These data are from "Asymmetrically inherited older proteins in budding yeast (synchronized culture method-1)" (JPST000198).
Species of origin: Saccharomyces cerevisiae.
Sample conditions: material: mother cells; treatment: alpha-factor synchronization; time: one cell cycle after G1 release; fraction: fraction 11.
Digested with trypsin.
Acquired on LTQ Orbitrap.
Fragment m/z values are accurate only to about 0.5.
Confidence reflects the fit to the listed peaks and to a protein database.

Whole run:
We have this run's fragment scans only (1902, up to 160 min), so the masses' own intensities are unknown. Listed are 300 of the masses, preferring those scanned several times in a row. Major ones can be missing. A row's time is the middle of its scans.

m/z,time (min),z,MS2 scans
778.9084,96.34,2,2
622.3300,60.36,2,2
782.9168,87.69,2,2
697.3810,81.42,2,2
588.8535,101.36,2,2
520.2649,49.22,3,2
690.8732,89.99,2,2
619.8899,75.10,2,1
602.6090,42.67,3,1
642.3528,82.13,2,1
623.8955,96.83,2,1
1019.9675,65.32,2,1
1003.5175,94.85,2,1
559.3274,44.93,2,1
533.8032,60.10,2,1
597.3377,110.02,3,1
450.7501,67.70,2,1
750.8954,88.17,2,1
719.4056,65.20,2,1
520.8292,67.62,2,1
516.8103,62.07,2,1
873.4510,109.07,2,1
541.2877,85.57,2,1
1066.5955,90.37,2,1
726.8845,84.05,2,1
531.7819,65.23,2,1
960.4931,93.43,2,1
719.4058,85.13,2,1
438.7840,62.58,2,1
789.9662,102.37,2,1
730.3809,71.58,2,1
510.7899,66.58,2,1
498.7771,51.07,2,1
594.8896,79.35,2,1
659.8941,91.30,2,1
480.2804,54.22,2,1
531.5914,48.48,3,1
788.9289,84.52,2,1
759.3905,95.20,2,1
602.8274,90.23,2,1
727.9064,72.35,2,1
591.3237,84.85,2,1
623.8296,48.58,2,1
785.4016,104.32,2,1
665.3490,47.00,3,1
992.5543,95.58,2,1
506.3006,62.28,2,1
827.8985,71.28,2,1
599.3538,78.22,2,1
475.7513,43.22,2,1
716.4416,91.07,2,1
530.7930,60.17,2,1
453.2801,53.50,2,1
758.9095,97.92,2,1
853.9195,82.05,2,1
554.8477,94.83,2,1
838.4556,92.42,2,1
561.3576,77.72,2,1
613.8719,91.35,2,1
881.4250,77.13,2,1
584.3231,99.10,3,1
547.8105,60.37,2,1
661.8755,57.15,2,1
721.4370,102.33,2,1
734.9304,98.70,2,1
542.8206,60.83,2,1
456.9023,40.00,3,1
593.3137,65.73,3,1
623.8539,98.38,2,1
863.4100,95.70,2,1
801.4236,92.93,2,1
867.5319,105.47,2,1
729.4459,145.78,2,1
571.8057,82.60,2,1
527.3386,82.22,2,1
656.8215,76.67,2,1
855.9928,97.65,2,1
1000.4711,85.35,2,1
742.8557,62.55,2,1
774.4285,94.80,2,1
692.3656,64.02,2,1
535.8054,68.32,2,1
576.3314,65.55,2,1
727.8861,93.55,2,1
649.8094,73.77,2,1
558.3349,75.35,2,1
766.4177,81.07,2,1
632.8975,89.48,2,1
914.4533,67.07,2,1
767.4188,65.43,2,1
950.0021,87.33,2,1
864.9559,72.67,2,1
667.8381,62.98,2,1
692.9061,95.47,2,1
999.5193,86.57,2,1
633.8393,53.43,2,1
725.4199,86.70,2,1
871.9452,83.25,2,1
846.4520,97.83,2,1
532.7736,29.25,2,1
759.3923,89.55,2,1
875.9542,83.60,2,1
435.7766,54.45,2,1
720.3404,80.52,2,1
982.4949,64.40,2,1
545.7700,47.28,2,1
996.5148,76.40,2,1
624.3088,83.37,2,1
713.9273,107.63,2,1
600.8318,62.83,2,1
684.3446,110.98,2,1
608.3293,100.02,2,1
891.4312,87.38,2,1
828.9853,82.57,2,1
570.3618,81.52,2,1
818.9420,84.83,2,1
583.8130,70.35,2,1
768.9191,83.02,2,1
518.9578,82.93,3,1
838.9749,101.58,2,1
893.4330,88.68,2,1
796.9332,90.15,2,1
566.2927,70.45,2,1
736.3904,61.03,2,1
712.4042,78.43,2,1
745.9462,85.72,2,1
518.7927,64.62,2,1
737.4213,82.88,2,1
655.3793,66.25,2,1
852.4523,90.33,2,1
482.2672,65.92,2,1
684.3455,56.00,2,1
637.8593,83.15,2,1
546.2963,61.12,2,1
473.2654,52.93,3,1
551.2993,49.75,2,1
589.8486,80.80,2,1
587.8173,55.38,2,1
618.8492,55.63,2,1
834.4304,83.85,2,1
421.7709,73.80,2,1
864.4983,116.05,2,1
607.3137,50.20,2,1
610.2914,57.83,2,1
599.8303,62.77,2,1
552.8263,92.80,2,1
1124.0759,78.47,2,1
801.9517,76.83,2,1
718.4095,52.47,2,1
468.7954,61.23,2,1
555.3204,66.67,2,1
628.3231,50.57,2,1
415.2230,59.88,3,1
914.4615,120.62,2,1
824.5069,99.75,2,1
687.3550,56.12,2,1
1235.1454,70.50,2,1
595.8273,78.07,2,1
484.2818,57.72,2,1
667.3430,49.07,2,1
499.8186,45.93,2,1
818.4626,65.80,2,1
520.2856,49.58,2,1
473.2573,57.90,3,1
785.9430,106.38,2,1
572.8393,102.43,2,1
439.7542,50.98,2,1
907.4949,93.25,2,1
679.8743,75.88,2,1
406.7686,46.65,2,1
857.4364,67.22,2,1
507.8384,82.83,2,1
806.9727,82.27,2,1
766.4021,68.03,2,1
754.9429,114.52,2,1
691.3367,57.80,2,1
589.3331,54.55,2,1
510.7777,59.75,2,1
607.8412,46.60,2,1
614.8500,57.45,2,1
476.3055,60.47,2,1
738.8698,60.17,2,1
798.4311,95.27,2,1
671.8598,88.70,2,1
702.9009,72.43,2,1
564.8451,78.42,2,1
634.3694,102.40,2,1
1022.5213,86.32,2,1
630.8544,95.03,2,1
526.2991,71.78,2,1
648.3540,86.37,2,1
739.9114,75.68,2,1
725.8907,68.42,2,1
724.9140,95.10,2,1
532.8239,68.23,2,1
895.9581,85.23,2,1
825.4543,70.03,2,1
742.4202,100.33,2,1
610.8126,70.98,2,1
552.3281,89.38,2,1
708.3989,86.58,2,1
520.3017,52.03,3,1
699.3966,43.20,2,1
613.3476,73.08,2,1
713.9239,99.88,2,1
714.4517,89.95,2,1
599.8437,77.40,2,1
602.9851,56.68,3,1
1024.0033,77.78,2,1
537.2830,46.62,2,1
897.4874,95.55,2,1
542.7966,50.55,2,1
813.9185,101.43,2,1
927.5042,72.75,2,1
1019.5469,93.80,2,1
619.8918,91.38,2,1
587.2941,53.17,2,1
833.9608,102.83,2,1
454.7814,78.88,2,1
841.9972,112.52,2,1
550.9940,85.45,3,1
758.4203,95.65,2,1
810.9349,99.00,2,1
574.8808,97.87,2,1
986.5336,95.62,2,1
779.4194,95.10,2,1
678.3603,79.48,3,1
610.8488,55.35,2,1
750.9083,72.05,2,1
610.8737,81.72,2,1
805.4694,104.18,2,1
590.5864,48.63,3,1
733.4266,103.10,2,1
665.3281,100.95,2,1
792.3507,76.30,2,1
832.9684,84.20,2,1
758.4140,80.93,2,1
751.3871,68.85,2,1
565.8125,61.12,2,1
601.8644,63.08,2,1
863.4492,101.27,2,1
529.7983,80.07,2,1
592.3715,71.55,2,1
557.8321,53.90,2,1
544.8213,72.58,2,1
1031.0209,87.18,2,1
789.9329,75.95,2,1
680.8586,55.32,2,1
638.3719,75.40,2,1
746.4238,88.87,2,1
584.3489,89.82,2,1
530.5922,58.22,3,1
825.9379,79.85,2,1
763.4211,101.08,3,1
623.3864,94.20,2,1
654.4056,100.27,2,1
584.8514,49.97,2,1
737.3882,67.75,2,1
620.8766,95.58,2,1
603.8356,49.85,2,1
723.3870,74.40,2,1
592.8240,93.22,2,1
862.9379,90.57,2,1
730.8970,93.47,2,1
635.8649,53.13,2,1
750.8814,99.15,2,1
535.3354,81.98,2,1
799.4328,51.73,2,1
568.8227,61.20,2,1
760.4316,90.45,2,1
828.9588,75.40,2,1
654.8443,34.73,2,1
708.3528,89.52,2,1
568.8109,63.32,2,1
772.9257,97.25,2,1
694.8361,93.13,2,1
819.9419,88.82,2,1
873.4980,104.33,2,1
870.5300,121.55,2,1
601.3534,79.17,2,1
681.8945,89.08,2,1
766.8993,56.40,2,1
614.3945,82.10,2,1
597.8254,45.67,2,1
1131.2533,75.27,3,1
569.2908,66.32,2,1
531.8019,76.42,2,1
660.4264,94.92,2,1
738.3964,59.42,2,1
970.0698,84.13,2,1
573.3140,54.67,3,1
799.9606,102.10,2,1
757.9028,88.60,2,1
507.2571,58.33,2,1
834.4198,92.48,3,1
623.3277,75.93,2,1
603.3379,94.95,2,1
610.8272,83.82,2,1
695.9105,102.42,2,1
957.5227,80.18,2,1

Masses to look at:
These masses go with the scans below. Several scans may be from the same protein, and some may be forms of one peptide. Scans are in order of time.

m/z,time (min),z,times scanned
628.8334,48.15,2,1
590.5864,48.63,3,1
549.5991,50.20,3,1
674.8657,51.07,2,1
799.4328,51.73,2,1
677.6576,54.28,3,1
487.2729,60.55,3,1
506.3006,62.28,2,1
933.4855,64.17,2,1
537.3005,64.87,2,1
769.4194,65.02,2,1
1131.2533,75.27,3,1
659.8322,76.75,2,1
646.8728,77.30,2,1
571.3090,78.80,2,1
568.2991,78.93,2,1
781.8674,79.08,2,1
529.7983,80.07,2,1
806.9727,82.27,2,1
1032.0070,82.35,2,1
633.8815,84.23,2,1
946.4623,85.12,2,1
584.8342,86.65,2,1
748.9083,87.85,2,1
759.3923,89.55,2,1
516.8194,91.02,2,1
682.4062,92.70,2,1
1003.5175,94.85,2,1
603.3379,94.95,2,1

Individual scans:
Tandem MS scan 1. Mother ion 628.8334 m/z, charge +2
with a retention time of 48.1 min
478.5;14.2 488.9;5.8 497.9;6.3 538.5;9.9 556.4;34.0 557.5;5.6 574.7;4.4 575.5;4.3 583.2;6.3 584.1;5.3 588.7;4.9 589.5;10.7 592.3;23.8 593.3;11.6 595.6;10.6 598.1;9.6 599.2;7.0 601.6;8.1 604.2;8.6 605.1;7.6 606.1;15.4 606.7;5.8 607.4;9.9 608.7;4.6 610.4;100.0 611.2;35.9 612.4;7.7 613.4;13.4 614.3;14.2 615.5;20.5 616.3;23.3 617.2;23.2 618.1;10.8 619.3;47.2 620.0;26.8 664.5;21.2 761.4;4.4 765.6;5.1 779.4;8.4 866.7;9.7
Putative IDs:
  VYQTTGEPLSR(+6), 99%
From: Eisosome protein 1 (EIS1, Q05050)
Peak assignments: y4 = 478.5; y5 = 607.4; y6 = 664.5; y7 = 765.6; y8 = 866.7; y9^2 = 497.9; b7 = 779.4; b7-18 = 761.4; precursor-18^2 = 619.3

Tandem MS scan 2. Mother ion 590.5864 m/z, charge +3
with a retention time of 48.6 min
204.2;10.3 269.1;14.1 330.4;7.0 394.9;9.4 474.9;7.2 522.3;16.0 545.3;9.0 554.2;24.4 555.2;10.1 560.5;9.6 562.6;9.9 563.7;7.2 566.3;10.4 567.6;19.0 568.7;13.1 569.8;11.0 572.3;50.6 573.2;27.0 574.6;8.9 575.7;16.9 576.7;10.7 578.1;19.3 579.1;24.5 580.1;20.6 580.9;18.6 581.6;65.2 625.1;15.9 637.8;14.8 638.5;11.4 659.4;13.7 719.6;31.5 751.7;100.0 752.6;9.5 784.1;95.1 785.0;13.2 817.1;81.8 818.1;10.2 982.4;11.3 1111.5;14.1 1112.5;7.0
Putative IDs:
  HMGPVHEC(cam)YYYEGK, 99%
From: Arginyl-tRNA--protein transferase 1 (ATE1, P16639)
Peak assignments: y2 = 204.2; y7 = 982.4; y9^2 = 625.1; y12^2 = 751.7; y13^2 = 817.1; y13^3 = 545.3; b2 = 269.1; b5 = 522.3; b7^2 = 394.9; b8^2 = 474.9; b10^2 = 637.8; b11^2 = 719.6; b12^2 = 784.1; y5 or b6 = 659.4; y8 or b9 = 1111.5

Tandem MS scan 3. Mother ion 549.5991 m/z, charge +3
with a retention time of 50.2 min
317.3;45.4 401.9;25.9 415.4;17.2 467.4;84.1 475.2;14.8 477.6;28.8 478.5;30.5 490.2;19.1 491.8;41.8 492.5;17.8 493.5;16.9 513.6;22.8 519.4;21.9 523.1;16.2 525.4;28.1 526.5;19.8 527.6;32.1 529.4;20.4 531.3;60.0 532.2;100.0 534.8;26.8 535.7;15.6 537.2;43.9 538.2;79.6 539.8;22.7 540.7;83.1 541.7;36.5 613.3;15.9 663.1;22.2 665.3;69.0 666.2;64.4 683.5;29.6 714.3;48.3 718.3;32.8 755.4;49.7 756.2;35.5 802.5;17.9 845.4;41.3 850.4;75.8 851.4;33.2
Putative IDs:
  HGQVYEMHLNDAAR(+6), 99%
From: Aminodeoxychorismate synthase (ABZ1, P37254)
Peak assignments: y6 = 665.3; y7 = 802.5; y7^2 = 401.9; y8^2 = 467.4; y9^2 = 532.2; y10^2 = 613.3; y13^2 = 755.4; b6 = 714.3; b7 = 845.4; b8^2 = 491.8; y11^2 or b11^2 = 663.1

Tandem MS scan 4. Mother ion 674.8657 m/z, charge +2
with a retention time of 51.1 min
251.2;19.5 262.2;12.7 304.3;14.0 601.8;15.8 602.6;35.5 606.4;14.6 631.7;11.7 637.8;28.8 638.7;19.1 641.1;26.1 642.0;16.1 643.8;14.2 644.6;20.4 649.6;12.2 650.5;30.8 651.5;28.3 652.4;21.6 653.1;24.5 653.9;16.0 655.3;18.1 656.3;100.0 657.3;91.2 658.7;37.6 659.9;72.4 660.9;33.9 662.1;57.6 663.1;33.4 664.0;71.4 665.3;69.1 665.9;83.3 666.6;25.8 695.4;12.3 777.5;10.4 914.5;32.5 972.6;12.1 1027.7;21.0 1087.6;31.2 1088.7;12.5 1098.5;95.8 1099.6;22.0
Putative IDs:
  HIAIHTSVLDDK, 99%
From: Importin subunit beta-3 (PSE1, P32337)
Peak assignments: y2 = 262.2; y7 = 777.5; y8 = 914.5; y9 = 1027.7; y10 = 1098.5; y11^2 = 606.4; b2 = 251.2; b9 = 972.6; b10 = 1087.6; b11^2 = 601.8; b3-18 = 304.3; precursor-18^2 = 665.9; b10 isotope = 1088.7; y10 isotope = 1099.6

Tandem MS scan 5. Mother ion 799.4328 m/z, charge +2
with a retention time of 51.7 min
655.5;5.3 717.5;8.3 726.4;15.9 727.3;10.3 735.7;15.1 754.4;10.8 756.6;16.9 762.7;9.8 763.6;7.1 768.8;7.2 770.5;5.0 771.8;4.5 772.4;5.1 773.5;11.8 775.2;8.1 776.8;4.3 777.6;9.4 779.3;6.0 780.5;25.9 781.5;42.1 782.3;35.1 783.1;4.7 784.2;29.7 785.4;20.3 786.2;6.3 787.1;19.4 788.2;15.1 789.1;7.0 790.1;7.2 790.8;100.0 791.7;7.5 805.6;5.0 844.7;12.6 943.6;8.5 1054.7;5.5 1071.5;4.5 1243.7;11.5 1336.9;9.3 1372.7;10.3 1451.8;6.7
Putative IDs:
  KPETAQVANINGIDK, 99%
From: Tricalbin-1 (TCB1, Q12466)
Peak assignments: y7 = 773.5; y8 = 844.7; y9 = 943.6; y10 = 1071.5; y12 = 1243.7; y13 = 1372.7; y14^2 = 735.7; b6 = 655.5; b7 = 754.4; b13 = 1336.9; y7-17 = 756.6; y10-17 = 1054.7; precursor-18^2 = 790.8

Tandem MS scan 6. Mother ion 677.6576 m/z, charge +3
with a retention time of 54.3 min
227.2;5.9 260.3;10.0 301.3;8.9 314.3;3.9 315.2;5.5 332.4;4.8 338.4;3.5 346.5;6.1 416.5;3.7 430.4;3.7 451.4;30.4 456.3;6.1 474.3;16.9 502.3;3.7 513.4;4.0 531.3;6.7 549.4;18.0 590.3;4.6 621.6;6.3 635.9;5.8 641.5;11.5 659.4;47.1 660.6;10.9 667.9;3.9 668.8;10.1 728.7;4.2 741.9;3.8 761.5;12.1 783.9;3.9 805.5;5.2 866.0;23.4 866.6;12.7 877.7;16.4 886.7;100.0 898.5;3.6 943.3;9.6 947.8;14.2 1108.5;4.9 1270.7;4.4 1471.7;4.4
Putative IDs:
  HYFQTLGQSAHPDSSDIK, 99%
From: GTPase-activating protein GYP2 (MDR1, P53258)
Peak assignments: y2 = 260.3; y5 = 549.4; y7 = 761.5; y8 = 898.5; y12^2 = 621.6; y14^2 = 728.7; y16^2 = 866.0; y17^2 = 947.8; b2 = 301.3; b11 = 1270.7; b11^2 = 635.9; b13^2 = 741.9; b16^2 = 886.7; b17^2 = 943.3; y5-18 = 531.3; y13-18^2 = 668.8; b3-18 = 430.4; b5-18 = 659.4; b16-18^2 = 877.7; b5-18 isotope = 660.6

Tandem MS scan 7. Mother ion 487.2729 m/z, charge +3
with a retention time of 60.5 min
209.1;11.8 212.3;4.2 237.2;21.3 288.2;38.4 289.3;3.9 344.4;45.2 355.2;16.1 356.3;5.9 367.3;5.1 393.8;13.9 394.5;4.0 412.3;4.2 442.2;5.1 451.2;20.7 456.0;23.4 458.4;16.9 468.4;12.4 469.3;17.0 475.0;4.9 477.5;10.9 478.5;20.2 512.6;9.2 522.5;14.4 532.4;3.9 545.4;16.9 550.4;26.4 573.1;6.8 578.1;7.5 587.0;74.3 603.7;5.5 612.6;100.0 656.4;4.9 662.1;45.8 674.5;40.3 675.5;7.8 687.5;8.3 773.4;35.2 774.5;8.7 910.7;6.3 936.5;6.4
Putative IDs:
  HVSILHVEQELR, 99%
From: Protein GCN20 (GCN20, P43535)
Peak assignments: y2 = 288.2; y4 = 545.4; y5 = 674.5; y6 = 773.4; y7 = 910.7; y7^2 = 456.0; y8^2 = 512.6; y10^2 = 612.6; y11^2 = 662.1; b2 = 237.2; b5 = 550.4; b6 = 687.5; b6^2 = 344.4; b7^2 = 393.8; b8^2 = 458.4; b9^2 = 522.5; b10^2 = 587.0; y5-18 = 656.4; b5-18 = 532.4; b10-18^2 = 578.1; y3^2 or a2 = 209.1; y5 isotope = 675.5; y6 isotope = 774.5

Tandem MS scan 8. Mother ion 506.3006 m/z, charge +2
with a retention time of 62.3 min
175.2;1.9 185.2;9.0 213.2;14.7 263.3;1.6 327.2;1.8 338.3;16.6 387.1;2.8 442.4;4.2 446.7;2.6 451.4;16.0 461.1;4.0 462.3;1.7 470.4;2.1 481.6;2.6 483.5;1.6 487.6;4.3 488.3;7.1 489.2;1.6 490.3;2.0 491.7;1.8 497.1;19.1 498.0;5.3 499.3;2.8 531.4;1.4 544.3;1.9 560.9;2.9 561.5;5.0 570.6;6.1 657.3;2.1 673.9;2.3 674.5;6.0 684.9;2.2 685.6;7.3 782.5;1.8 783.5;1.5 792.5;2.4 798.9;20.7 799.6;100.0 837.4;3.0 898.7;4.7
Putative IDs:
  IVNDLIYR(+6), 98%
From: Coatomer subunit gamma (SEC21, P32074)
Peak assignments: y4 = 570.6; y5 = 685.6; y6 = 799.6; y7 = 898.7; b2 = 213.2; b4 = 442.4; a2 = 185.2; precursor-18^2 = 497.1

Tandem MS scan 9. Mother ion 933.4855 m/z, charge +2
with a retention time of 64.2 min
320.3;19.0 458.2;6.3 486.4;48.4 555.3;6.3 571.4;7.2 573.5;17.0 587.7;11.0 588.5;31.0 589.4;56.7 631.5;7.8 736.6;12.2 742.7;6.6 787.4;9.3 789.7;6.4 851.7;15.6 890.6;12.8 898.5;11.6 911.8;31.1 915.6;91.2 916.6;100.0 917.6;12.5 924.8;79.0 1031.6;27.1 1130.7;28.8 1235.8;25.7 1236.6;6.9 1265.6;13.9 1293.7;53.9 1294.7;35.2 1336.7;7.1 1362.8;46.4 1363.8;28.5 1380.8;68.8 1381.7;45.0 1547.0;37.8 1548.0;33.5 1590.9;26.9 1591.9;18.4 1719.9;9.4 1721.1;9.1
Putative IDs:
  YRPLTPSSEVYSPIEK, 99%
From: Exosome complex exonuclease RRP6 (RRP6, Q12149)
Peak assignments: y4 = 486.4; y5 = 573.5; y6 = 736.6; y11 = 1235.8; y12 = 1336.7; y14 = 1547.0; b2 = 320.3; b5 = 631.5; b9 = 1031.6; b10 = 1130.7; b11 = 1293.7; b12 = 1380.8; b14 = 1590.9; b15 = 1719.9; b12-18 = 1362.8; precursor-18^2 = 924.8; y11 isotope = 1236.6; b11 isotope = 1294.7; b12 isotope = 1381.7; y14 isotope = 1548.0; b14 isotope = 1591.9; b15 isotope = 1721.1

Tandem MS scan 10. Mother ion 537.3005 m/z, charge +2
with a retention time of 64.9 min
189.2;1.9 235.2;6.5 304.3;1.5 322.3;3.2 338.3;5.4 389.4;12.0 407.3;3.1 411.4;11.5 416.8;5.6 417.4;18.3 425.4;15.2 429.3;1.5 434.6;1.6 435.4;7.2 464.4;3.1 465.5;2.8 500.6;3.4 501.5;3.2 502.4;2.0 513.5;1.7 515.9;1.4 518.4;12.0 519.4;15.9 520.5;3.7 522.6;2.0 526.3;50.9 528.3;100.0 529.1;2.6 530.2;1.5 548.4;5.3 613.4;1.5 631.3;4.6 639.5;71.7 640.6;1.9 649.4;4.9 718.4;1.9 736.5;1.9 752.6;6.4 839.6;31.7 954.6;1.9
Putative IDs: not identified

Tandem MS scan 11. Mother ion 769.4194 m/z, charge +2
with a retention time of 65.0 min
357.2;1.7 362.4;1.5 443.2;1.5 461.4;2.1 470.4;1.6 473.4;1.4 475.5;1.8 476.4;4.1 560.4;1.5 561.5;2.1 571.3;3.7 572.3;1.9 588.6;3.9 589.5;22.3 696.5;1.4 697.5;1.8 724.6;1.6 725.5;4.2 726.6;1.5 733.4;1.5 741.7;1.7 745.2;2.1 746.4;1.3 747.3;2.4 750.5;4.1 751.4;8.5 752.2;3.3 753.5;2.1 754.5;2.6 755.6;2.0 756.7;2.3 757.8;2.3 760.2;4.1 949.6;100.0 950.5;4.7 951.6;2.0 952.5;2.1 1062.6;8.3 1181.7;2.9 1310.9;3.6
Putative IDs: unassigned

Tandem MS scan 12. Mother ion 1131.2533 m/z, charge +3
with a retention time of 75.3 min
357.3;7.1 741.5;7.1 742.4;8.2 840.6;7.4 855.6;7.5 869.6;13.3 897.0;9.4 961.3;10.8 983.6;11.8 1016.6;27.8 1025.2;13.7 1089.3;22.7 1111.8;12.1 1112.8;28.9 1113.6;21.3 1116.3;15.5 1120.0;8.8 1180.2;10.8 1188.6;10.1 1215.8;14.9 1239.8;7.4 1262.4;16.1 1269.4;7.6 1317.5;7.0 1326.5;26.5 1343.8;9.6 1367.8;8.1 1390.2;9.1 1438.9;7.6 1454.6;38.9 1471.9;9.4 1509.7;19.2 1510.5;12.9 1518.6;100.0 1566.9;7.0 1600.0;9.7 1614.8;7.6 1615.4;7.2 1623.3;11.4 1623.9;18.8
Putative IDs:
  RQEEAQLQQQQAQLLQQQAQFQQQQPLK, 99%
From: Epsin-2 (ENT2, Q05785)
Peak assignments: y3 = 357.3; y6 = 741.5; y7 = 869.6; y8 = 1016.6; y10 = 1215.8; y11 = 1343.8; y12 = 1471.9; y13 = 1600.0; y21^2 = 1269.4; b6 = 742.4; b7 = 855.6; b8 = 983.6; b10 = 1239.8; b11 = 1367.8; b12 = 1438.9; b14^2 = 840.6; b15^2 = 897.0; b16^2 = 961.3; b17^2 = 1025.2; b18^2 = 1089.3; b20^2 = 1188.6; b21^2 = 1262.4; b22^2 = 1326.5; b24^2 = 1454.6; b25^2 = 1518.6; b27^2 = 1623.3; y23^2 or b23^2 = 1390.2

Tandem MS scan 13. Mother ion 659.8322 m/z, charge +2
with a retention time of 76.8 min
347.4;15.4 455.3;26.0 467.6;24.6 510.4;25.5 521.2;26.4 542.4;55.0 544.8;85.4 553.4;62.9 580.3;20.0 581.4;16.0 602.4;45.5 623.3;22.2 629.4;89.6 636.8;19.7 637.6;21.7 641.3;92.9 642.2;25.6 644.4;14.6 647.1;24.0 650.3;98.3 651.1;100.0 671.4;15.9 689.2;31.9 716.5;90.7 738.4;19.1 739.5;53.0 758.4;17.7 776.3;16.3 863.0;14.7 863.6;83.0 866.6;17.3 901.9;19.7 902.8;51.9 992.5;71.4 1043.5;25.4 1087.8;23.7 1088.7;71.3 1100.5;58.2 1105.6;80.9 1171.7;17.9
Putative IDs:
  VMWYASDLATR(+6), 99%
From: Glutathione reductase (GLR1, P41921)
Peak assignments: y7 = 739.5; y8 = 902.8; y9 = 1088.7; y9^2 = 544.8; b4 = 580.3; b6 = 738.4; precursor-18^2 = 651.1

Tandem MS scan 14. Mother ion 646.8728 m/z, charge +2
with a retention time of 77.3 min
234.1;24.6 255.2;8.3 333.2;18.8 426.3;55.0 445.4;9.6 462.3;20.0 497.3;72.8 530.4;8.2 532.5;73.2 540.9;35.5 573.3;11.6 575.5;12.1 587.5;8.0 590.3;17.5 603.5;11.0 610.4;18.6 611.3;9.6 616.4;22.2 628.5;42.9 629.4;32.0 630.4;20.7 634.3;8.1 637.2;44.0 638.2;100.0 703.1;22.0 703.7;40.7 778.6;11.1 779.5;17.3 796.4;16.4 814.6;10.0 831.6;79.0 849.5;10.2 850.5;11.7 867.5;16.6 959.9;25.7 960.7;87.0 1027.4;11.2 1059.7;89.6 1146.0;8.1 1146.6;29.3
Putative IDs: not identified

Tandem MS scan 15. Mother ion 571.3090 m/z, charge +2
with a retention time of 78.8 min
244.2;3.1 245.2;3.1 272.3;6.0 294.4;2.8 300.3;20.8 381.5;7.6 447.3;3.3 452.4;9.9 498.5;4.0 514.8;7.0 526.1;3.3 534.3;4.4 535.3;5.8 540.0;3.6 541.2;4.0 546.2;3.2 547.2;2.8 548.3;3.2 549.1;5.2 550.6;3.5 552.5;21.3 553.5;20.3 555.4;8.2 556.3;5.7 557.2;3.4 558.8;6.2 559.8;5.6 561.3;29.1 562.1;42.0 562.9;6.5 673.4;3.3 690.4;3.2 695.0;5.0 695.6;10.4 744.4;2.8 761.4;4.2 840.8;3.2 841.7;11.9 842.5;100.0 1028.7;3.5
Putative IDs:
  IWFNEASLR(+6), 99%
From: Peroxisomal membrane protein PEX25 (PEX25, Q02969)
Peak assignments: y2 = 294.4; y3 = 381.5; y4 = 452.4; y6 = 695.6; y7 = 842.5; y8 = 1028.7; y8^2 = 514.8; b2 = 300.3; b3 = 447.3; b4 = 561.3; b5 = 690.4; b6 = 761.4; b5-17 = 673.4; b6-17 = 744.4; a2 = 272.3; precursor-18^2 = 562.1

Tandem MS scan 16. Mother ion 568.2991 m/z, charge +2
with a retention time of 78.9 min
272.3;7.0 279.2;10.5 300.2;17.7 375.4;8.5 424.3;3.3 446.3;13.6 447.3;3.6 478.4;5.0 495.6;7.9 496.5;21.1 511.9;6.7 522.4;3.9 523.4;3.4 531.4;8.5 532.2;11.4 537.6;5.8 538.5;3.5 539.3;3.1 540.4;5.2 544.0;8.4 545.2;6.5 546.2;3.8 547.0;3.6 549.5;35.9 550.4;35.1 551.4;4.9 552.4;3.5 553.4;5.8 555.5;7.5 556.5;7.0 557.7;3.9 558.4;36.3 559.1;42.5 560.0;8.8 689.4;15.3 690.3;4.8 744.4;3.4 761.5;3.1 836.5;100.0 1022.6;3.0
Against scan 15, this peptide measures about 6.02 Da lighter. Recurring here: scan 15's b2, b3, b5 and b6. Moved by the same mass: that scan's y3 to 375.4, y4 to 446.3, y6 to 689.4, y7 to 836.5, y8 to 1022.6.
Putative IDs:
  IWFNEASLR, 99%
From: Peroxisomal membrane protein PEX25 (PEX25, Q02969)
Peak assignments: y3 = 375.4; y4 = 446.3; y6 = 689.4; y7 = 836.5; y8 = 1022.6; y8^2 = 511.9; b2 = 300.2; b3 = 447.3; b5 = 690.3; b6 = 761.5; y5-18^2 = 279.2; b6-17 = 744.4; a2 = 272.3; precursor-18^2 = 559.1

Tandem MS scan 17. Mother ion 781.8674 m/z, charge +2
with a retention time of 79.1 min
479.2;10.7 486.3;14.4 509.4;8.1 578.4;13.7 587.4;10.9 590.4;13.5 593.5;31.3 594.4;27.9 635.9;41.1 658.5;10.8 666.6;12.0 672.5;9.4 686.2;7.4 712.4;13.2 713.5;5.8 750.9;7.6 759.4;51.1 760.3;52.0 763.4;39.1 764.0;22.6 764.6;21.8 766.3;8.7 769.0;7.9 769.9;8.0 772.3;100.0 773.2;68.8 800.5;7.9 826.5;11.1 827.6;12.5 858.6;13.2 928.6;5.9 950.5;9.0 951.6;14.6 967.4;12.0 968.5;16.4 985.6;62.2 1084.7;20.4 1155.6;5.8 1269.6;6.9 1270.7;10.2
Putative IDs:
  YEWVGQQYTNFK, 99%
From: Ribosomal lysine N-methyltransferase 1 (RKM1, Q08961)
Peak assignments: y4 = 509.4; y5 = 672.5; y6 = 800.5; y7 = 928.6; y8 = 985.6; y9 = 1084.7; y10 = 1270.7; y10^2 = 635.9; b3 = 479.2; b4 = 578.4; b6 = 763.4; b9 = 1155.6; b10 = 1269.6; y8-17 = 968.5

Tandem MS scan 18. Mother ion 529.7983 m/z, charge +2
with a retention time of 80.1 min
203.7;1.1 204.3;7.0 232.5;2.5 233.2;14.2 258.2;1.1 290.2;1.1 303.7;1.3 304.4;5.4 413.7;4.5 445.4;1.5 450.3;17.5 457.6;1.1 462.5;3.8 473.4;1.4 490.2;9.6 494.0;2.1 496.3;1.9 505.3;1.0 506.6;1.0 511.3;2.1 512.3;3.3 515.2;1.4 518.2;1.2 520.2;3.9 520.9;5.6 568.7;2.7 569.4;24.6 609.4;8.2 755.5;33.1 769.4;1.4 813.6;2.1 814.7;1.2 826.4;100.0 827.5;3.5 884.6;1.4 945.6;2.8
Putative IDs: no confident match

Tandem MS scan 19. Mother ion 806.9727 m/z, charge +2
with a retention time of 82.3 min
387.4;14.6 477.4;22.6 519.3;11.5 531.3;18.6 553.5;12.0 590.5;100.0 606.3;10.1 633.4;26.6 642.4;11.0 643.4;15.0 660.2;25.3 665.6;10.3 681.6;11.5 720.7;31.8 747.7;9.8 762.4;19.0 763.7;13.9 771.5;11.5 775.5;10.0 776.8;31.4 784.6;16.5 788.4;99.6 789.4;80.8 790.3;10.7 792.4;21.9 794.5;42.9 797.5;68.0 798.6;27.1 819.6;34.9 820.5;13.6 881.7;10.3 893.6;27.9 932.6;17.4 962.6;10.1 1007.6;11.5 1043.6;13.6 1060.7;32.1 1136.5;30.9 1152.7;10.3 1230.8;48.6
Putative IDs:
  SPVVGIQIVNEPLGGK(+6), 99%
From: Glucan 1,3-beta-glucosidase 2 (EXG2, P52911)
Peak assignments: y5 = 477.4; y7 = 720.7; y8 = 819.6; y9 = 932.6; y10 = 1060.7; y12 = 1230.8; y13^2 = 665.6; y15^2 = 763.7; b6 = 553.5; b8 = 794.5; b9 = 893.6; b10 = 1007.6; precursor-18^2 = 797.5; y8 isotope = 820.5

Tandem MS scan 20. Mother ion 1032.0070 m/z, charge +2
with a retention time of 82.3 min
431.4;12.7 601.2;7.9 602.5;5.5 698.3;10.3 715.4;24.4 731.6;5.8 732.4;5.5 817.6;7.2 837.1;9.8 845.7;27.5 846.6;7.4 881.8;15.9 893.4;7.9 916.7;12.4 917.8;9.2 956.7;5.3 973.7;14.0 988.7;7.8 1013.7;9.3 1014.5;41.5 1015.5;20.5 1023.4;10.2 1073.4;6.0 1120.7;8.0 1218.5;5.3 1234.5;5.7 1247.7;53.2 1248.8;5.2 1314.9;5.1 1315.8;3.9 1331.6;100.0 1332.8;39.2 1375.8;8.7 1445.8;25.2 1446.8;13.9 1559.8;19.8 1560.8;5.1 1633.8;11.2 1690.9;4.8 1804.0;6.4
Putative IDs:
  MGIAMNNPNFQNEQTILK, 99%
From: Protein PAM1 (PAM1, P37304)
Peak assignments: y6 = 731.6; y7 = 845.7; y8 = 973.7; y9 = 1120.7; y10 = 1234.5; y11 = 1331.6; y12 = 1445.8; y13 = 1559.8; y15^2 = 881.8; b11 = 1218.5; b16 = 1804.0; y8-17 = 956.7; y14-18^2 = 837.1; b6-17 = 601.2; b7-17 = 715.4; b10-17 = 1073.4; precursor-18^2 = 1023.4; y7 isotope = 846.6; y12 isotope = 1446.8; y13 isotope = 1560.8

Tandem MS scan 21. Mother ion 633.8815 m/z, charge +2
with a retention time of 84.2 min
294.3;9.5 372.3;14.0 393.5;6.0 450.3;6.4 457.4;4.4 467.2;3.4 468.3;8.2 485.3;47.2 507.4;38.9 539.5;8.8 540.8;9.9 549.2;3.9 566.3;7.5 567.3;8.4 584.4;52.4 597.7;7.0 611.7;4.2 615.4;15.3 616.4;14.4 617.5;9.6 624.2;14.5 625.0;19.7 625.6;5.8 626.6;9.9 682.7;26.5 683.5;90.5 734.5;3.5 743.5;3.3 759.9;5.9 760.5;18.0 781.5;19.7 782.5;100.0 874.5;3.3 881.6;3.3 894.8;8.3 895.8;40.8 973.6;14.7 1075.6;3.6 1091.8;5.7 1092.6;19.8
Putative IDs: no reliable match

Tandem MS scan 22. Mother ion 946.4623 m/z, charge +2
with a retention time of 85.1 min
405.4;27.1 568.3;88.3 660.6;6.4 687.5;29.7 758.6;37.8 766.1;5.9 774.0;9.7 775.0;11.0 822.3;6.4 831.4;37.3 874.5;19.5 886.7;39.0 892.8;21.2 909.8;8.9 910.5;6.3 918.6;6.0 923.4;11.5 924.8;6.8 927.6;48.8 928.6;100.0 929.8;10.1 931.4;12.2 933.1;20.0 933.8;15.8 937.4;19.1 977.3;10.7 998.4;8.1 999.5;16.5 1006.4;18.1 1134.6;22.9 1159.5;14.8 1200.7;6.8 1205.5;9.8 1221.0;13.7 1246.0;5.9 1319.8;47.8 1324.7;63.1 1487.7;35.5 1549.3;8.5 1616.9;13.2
Putative IDs:
  VMITQC(cam)C(cam)IQALYETR(+6), 99%
From: rRNA-processing protein UTP23 (UTP23, Q12339)
Peak assignments: y5 = 687.5; y6 = 758.6; y7 = 886.7; y8 = 999.5; y9 = 1159.5; y10 = 1319.8; y10^2 = 660.6; y12^2 = 775.0; y13^2 = 831.4; b8 = 1006.4; b9 = 1134.6; b10 = 1205.5; y12-18^2 = 766.1; y13-18^2 = 822.3; precursor-18^2 = 937.4

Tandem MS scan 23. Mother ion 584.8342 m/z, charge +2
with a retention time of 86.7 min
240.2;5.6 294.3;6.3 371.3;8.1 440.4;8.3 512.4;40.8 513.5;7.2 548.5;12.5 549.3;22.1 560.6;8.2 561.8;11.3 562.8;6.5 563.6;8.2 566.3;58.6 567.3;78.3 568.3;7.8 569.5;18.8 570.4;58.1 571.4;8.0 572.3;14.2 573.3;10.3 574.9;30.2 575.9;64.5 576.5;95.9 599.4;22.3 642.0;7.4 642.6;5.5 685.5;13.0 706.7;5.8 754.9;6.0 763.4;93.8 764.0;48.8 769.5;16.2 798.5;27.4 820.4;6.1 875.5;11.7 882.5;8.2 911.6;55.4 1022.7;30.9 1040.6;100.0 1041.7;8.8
Putative IDs:
  KEILDYLFK, 99%
From: Transcription initiation factor IIF subunit beta (TFG2, P41896)
Peak assignments: y2 = 294.3; y4 = 570.4; y5 = 685.5; y6 = 798.5; y7 = 911.6; y8 = 1040.6; b3 = 371.3; b5 = 599.4; b7 = 875.5; b8 = 1022.7; b2-18 = 240.2; precursor-18^2 = 575.9; y8 isotope = 1041.7

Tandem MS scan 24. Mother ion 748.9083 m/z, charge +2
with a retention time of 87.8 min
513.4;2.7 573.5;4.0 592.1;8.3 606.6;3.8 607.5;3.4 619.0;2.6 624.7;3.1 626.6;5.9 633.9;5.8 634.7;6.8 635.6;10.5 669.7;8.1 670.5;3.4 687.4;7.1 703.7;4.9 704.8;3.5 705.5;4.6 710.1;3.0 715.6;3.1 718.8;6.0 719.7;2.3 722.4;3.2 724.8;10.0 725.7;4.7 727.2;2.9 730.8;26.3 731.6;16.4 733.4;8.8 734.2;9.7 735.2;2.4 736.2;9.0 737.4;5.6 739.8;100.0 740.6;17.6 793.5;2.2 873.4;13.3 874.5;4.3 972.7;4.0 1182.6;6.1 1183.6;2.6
Putative IDs:
  LNSPLVWNPSELK, 99%
From: Ribosomal lysine N-methyltransferase 1 (RKM1, Q08961)
Peak assignments: y5 = 573.5; y6 = 687.4; y7 = 873.4; y10 = 1182.6; y10^2 = 592.1; y11^2 = 635.6; b7-17 = 793.5; precursor-18^2 = 739.8; y7 isotope = 874.5; y10 isotope = 1183.6

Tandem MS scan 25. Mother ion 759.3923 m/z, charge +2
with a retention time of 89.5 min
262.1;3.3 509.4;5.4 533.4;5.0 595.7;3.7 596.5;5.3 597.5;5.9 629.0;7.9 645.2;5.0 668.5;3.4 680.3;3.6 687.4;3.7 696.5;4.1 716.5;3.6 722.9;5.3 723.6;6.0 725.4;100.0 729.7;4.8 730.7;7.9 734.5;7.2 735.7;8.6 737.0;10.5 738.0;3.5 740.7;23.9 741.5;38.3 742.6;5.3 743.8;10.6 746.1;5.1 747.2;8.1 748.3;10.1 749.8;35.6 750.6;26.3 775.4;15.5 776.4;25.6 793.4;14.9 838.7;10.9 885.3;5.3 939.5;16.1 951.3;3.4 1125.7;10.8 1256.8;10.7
Putative IDs:
  FNMGETIPLTFNK(+6), 90%
From: Aldehyde dehydrogenase [NAD(P)+] 2 (ALD3, P54114)
Peak assignments: y6 = 725.4; y7 = 838.7; y8 = 939.5; y10 = 1125.7; y11 = 1256.8; y11^2 = 629.0; b2 = 262.1; b6 = 680.3; b7 = 793.4; b7-18 = 775.4; b7-17 = 776.4

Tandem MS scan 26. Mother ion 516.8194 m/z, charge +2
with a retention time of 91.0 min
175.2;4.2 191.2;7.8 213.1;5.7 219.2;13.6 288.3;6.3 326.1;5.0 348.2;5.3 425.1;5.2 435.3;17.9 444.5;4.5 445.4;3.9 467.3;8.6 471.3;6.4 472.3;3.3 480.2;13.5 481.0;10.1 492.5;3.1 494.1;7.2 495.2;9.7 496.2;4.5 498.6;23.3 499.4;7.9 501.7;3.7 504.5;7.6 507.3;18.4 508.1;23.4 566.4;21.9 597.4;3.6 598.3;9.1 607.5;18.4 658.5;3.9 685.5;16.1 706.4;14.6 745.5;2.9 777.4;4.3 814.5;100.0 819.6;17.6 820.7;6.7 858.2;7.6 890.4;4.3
Putative IDs:
  VLLVGDFIR as its M+1 isotope, 85%
Peak assignments: y1 = 175.2; y2 = 288.3; y3 = 435.3; y5 = 607.5; y6 = 706.4; y7 = 819.6; b2 = 213.1; b3 = 326.1; b6 = 597.4; precursor-18^2 = 507.3; y7 isotope = 820.7

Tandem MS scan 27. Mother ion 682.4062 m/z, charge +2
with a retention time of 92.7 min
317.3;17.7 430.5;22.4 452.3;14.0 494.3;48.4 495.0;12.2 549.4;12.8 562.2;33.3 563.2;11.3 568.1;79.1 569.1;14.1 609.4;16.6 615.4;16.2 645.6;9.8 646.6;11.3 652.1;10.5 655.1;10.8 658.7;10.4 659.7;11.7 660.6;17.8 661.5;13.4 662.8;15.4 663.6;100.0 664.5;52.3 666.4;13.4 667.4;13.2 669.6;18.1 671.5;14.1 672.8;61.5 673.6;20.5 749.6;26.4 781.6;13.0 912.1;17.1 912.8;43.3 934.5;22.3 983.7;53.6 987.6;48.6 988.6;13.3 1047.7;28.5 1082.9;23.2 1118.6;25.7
Putative IDs: no reliable match

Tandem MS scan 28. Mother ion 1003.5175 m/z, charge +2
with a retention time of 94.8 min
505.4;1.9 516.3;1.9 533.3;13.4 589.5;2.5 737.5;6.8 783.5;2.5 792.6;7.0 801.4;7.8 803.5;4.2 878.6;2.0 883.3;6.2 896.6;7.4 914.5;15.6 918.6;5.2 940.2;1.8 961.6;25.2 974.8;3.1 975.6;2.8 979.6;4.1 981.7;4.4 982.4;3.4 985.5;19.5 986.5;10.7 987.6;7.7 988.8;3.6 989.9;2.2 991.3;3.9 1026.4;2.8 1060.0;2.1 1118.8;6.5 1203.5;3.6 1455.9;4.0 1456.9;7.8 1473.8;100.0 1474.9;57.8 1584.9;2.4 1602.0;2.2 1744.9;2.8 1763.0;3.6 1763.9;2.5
Putative IDs:
  AGIYQPNGSSIDTLLTMPK, 99%
From: U3 small nucleolar RNA-associated protein 22 (UTP22, P53254)
Peak assignments: y5 = 589.5; y7 = 803.5; y8 = 918.6; y10 = 1118.8; y14 = 1473.8; y14^2 = 737.5; y15 = 1602.0; y16^2 = 883.3; b5 = 533.3; b8 = 801.4; b12 = 1203.5; b17 = 1763.0; y14-18 = 1455.9; y14-17 = 1456.9; y15-17 = 1584.9; y15-18^2 = 792.6; b5-17 = 516.3; b8-18 = 783.5; b17-18 = 1744.9; a5 = 505.4; y14 isotope = 1474.9; b17 isotope = 1763.9

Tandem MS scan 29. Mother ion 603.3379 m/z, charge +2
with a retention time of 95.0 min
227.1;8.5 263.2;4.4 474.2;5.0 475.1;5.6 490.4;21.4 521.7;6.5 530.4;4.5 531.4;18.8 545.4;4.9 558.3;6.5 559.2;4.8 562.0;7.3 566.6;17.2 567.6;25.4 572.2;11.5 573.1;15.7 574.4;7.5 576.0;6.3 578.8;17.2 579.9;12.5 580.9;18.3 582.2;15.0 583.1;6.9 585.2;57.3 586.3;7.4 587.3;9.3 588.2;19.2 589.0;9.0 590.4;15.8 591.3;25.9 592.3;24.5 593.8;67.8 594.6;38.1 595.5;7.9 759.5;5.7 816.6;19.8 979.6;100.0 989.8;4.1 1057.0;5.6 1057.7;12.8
Putative IDs:
  ILYGDLGWLR, 99%
From: Glucan 1,3-beta-glucosidase 2 (EXG2, P52911)
Peak assignments: y3 = 474.2; y4 = 531.4; y6 = 759.5; y7 = 816.6; y8 = 979.6; y8^2 = 490.4; b2 = 227.1; b5-17 = 545.4

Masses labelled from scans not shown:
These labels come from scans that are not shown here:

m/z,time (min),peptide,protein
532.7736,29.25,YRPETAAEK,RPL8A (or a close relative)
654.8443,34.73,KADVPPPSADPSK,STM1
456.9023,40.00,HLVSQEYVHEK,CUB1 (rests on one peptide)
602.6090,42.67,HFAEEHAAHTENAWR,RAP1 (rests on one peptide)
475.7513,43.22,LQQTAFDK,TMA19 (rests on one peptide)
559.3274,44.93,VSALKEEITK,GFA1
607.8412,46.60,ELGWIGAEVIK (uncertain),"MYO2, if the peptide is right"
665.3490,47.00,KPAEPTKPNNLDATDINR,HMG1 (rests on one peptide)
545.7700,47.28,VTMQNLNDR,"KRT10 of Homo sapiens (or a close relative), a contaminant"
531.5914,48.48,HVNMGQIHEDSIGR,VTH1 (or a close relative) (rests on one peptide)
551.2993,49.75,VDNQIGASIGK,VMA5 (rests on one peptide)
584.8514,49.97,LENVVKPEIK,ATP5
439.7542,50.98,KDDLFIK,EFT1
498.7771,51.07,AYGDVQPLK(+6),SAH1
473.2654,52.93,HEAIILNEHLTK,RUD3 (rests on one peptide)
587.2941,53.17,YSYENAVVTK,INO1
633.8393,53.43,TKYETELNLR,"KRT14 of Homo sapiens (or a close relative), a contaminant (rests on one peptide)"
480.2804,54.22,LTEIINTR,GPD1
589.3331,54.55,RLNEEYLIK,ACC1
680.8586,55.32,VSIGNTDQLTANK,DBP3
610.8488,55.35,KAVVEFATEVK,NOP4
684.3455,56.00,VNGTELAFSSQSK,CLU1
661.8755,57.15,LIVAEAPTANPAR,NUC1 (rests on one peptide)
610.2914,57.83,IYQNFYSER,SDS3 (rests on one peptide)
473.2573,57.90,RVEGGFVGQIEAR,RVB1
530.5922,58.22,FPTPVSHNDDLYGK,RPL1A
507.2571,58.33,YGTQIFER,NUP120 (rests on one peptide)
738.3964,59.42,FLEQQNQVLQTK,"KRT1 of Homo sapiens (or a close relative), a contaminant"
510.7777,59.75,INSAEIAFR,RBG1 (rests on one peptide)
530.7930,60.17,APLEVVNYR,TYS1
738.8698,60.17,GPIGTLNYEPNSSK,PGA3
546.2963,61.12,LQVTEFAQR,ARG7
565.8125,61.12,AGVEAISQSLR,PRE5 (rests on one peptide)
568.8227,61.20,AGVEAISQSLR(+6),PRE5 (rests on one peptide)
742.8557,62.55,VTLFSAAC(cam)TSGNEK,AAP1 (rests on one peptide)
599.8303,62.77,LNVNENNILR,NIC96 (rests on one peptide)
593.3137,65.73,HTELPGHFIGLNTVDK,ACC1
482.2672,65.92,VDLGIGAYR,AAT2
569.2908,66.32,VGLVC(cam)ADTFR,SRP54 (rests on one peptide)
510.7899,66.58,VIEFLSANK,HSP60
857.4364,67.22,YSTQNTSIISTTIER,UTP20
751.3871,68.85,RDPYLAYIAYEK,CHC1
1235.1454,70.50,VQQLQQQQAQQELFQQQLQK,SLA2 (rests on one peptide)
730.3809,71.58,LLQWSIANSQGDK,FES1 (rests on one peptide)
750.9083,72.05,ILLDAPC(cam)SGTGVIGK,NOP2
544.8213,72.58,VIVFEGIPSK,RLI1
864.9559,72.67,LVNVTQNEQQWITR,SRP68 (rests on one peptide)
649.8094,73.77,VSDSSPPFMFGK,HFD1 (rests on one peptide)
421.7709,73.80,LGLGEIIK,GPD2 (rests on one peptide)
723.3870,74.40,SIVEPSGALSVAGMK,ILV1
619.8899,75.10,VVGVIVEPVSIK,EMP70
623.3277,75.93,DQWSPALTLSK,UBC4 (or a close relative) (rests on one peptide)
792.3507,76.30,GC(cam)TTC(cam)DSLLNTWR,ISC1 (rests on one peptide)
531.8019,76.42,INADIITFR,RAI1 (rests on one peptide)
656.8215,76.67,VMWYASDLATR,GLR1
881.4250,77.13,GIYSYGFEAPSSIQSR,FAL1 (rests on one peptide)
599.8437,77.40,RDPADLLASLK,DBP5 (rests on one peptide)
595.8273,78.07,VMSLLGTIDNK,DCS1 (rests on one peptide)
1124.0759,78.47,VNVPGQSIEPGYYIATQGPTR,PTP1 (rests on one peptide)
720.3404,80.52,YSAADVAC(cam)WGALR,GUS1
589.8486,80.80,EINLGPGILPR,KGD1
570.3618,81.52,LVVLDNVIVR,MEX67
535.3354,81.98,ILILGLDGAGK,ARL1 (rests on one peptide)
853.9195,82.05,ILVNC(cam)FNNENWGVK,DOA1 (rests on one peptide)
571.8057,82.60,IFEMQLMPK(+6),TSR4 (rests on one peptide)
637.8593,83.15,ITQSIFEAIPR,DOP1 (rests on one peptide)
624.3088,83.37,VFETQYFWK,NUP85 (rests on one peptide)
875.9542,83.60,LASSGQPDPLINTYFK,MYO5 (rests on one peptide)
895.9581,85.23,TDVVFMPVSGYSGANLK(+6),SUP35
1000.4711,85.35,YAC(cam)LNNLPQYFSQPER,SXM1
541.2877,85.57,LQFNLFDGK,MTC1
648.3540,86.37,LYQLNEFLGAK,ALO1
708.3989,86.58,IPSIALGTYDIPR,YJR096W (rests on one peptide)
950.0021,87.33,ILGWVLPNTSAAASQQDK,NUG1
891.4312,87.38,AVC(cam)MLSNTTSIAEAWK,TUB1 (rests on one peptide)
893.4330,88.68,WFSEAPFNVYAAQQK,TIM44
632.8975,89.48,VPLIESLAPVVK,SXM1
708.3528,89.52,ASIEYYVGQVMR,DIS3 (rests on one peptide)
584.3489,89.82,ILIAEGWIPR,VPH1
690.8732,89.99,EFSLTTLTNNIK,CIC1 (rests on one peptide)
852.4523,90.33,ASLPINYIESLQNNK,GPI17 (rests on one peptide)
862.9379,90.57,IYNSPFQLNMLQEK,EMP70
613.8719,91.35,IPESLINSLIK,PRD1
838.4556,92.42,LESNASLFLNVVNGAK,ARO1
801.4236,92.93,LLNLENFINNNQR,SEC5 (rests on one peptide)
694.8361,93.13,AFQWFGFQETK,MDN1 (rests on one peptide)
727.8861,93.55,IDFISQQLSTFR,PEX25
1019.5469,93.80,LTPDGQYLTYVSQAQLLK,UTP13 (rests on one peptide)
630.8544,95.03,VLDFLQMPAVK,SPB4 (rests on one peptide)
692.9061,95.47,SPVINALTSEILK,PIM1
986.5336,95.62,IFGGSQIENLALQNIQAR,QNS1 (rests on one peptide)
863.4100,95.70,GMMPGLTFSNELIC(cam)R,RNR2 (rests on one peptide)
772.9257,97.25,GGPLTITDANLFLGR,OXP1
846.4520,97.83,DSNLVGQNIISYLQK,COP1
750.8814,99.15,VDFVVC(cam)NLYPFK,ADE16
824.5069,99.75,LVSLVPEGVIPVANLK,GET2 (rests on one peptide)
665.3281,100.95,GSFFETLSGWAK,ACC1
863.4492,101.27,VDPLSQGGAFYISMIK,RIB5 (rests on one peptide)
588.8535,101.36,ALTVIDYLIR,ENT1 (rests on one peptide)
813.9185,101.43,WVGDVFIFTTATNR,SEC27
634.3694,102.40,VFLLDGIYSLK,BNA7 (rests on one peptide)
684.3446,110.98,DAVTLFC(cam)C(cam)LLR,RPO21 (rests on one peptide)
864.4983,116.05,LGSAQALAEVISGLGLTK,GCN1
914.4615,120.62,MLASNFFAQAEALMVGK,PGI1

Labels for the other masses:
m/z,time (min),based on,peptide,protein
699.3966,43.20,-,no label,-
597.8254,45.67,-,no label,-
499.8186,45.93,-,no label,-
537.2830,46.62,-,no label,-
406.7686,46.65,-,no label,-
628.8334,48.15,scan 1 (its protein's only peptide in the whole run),VYQTTGEPLSR(+6),EIS1 (rests on one peptide)
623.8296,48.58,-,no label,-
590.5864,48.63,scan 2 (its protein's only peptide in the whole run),HMGPVHEC(cam)YYYEGK,ATE1 (rests on one peptide)
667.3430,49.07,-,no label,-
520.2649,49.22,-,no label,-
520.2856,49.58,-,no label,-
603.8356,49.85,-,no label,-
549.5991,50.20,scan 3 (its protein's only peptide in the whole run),HGQVYEMHLNDAAR(+6),ABZ1 (rests on one peptide)
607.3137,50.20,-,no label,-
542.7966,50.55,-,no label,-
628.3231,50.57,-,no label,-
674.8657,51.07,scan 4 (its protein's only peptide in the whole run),HIAIHTSVLDDK,PSE1 (rests on one peptide)
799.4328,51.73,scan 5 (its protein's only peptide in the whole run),KPETAQVANINGIDK,TCB1 (rests on one peptide)
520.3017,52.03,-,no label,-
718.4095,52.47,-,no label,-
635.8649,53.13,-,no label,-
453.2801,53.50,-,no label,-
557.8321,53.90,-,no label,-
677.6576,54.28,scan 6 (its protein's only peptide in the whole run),HYFQTLGQSAHPDSSDIK,MDR1 (rests on one peptide)
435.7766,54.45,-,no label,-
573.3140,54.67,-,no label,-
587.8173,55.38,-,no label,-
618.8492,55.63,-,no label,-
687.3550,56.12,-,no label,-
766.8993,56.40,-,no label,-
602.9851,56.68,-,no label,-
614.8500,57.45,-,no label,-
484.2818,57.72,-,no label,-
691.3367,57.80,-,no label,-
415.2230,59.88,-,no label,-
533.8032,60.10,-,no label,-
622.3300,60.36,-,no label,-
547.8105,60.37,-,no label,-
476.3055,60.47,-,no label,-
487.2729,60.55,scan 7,HVSILHVEQELR,GCN20
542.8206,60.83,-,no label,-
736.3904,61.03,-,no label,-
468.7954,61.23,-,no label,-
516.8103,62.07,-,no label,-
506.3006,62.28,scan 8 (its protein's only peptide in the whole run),IVNDLIYR(+6),SEC21 (rests on one peptide)
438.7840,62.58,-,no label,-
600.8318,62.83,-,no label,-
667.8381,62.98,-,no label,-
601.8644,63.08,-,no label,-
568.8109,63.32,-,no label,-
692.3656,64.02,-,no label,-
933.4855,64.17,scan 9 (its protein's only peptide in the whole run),YRPLTPSSEVYSPIEK,RRP6 (rests on one peptide)
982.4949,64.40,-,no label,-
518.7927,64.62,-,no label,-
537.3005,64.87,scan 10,no label,-
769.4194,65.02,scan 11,no label,-
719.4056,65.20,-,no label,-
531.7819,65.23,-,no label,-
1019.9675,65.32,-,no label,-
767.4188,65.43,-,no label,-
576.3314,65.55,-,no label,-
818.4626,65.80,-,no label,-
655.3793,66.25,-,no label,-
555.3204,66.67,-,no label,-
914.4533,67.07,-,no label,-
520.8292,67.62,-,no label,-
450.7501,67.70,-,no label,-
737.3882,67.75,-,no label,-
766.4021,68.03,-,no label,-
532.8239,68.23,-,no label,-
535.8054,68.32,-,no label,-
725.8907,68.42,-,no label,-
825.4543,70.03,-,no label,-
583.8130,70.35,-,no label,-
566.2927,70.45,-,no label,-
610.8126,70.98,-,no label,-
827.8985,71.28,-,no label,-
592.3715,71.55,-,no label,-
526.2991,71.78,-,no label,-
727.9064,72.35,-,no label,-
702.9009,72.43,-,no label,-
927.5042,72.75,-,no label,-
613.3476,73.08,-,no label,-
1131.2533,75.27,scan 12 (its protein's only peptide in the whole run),RQEEAQLQQQQAQLLQQQAQFQQQQPLK,ENT2 (rests on one peptide)
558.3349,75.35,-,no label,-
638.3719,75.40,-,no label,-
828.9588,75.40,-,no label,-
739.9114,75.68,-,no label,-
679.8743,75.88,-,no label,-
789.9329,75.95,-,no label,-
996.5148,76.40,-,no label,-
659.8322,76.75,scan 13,VMWYASDLATR(+6),GLR1
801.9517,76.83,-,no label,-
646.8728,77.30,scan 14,no label,-
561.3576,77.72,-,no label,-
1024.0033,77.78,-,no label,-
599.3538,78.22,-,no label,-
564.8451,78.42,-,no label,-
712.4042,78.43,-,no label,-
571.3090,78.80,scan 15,IWFNEASLR(+6),PEX25
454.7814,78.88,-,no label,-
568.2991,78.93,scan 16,IWFNEASLR,PEX25
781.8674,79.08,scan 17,YEWVGQQYTNFK,RKM1
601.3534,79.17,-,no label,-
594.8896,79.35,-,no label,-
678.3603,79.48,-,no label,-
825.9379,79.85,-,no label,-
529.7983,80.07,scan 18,no label,-
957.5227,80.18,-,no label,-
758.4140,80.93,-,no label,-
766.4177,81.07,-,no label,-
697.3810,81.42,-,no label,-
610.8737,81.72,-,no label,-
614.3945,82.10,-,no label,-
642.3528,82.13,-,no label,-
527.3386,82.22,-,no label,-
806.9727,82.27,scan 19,SPVVGIQIVNEPLGGK(+6),EXG2
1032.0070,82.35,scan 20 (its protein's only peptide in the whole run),MGIAMNNPNFQNEQTILK,PAM1 (rests on one peptide)
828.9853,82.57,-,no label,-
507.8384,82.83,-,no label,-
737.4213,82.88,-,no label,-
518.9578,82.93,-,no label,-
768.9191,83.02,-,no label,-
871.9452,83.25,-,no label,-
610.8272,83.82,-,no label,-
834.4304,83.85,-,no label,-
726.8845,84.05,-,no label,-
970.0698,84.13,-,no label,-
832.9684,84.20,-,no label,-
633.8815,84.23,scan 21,no label,-
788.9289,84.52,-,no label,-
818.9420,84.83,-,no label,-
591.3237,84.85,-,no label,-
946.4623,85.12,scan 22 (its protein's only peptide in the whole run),VMITQC(cam)C(cam)IQALYETR(+6),UTP23 (rests on one peptide)
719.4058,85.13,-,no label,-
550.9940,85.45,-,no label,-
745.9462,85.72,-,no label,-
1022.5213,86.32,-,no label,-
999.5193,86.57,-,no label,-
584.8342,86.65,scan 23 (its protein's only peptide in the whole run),KEILDYLFK,TFG2 (rests on one peptide)
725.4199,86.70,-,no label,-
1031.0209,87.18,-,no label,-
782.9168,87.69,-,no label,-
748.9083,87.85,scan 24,LNSPLVWNPSELK,RKM1
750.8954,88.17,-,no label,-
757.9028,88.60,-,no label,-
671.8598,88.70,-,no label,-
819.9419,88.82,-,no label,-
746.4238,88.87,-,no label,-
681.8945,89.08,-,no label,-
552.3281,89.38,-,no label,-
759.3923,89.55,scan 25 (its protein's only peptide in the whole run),FNMGETIPLTFNK(+6),ALD3 (rests on one peptide)
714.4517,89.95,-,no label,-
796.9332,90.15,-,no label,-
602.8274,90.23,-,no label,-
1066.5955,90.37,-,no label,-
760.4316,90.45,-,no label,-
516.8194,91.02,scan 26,VLLVGDFIR as its M+1 isotope,-
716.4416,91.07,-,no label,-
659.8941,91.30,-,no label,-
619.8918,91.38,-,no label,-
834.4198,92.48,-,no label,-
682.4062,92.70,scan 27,no label,-
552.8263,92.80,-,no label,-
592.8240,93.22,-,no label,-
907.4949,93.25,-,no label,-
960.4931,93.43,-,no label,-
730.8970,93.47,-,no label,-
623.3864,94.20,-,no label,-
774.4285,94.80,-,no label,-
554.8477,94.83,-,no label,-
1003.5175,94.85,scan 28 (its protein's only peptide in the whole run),AGIYQPNGSSIDTLLTMPK,UTP22 (rests on one peptide)
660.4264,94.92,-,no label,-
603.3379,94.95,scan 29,ILYGDLGWLR,EXG2
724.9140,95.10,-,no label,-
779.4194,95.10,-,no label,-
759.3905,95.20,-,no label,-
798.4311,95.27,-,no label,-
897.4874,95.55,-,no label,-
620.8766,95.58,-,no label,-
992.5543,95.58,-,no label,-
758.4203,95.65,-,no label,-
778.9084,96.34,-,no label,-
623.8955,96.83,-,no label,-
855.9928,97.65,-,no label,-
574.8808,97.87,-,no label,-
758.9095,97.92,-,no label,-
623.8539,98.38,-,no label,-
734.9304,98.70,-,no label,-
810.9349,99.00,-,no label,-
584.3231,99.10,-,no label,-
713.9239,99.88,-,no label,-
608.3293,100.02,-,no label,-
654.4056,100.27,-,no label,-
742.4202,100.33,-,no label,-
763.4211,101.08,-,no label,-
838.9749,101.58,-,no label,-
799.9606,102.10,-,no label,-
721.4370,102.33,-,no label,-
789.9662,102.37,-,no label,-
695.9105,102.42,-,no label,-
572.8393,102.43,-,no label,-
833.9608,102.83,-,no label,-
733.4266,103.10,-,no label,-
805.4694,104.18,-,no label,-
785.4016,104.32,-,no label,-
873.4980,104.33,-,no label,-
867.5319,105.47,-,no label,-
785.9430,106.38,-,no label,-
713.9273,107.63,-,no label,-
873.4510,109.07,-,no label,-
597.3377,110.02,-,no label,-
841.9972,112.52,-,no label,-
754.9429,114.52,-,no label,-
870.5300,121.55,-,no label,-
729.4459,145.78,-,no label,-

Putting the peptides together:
- Scans 17 and 24: 2 peptides of Ribosomal lysine N-methyltransferase 1 (RKM1, Q08961). These scans cover residues 114-126 and 517-528 of its 583 residues.
- Scans 19 and 29: 2 peptides of Glucan 1,3-beta-glucosidase 2 (EXG2, P52911). These scans cover residues 209-218 and 244-259 of its 562 residues.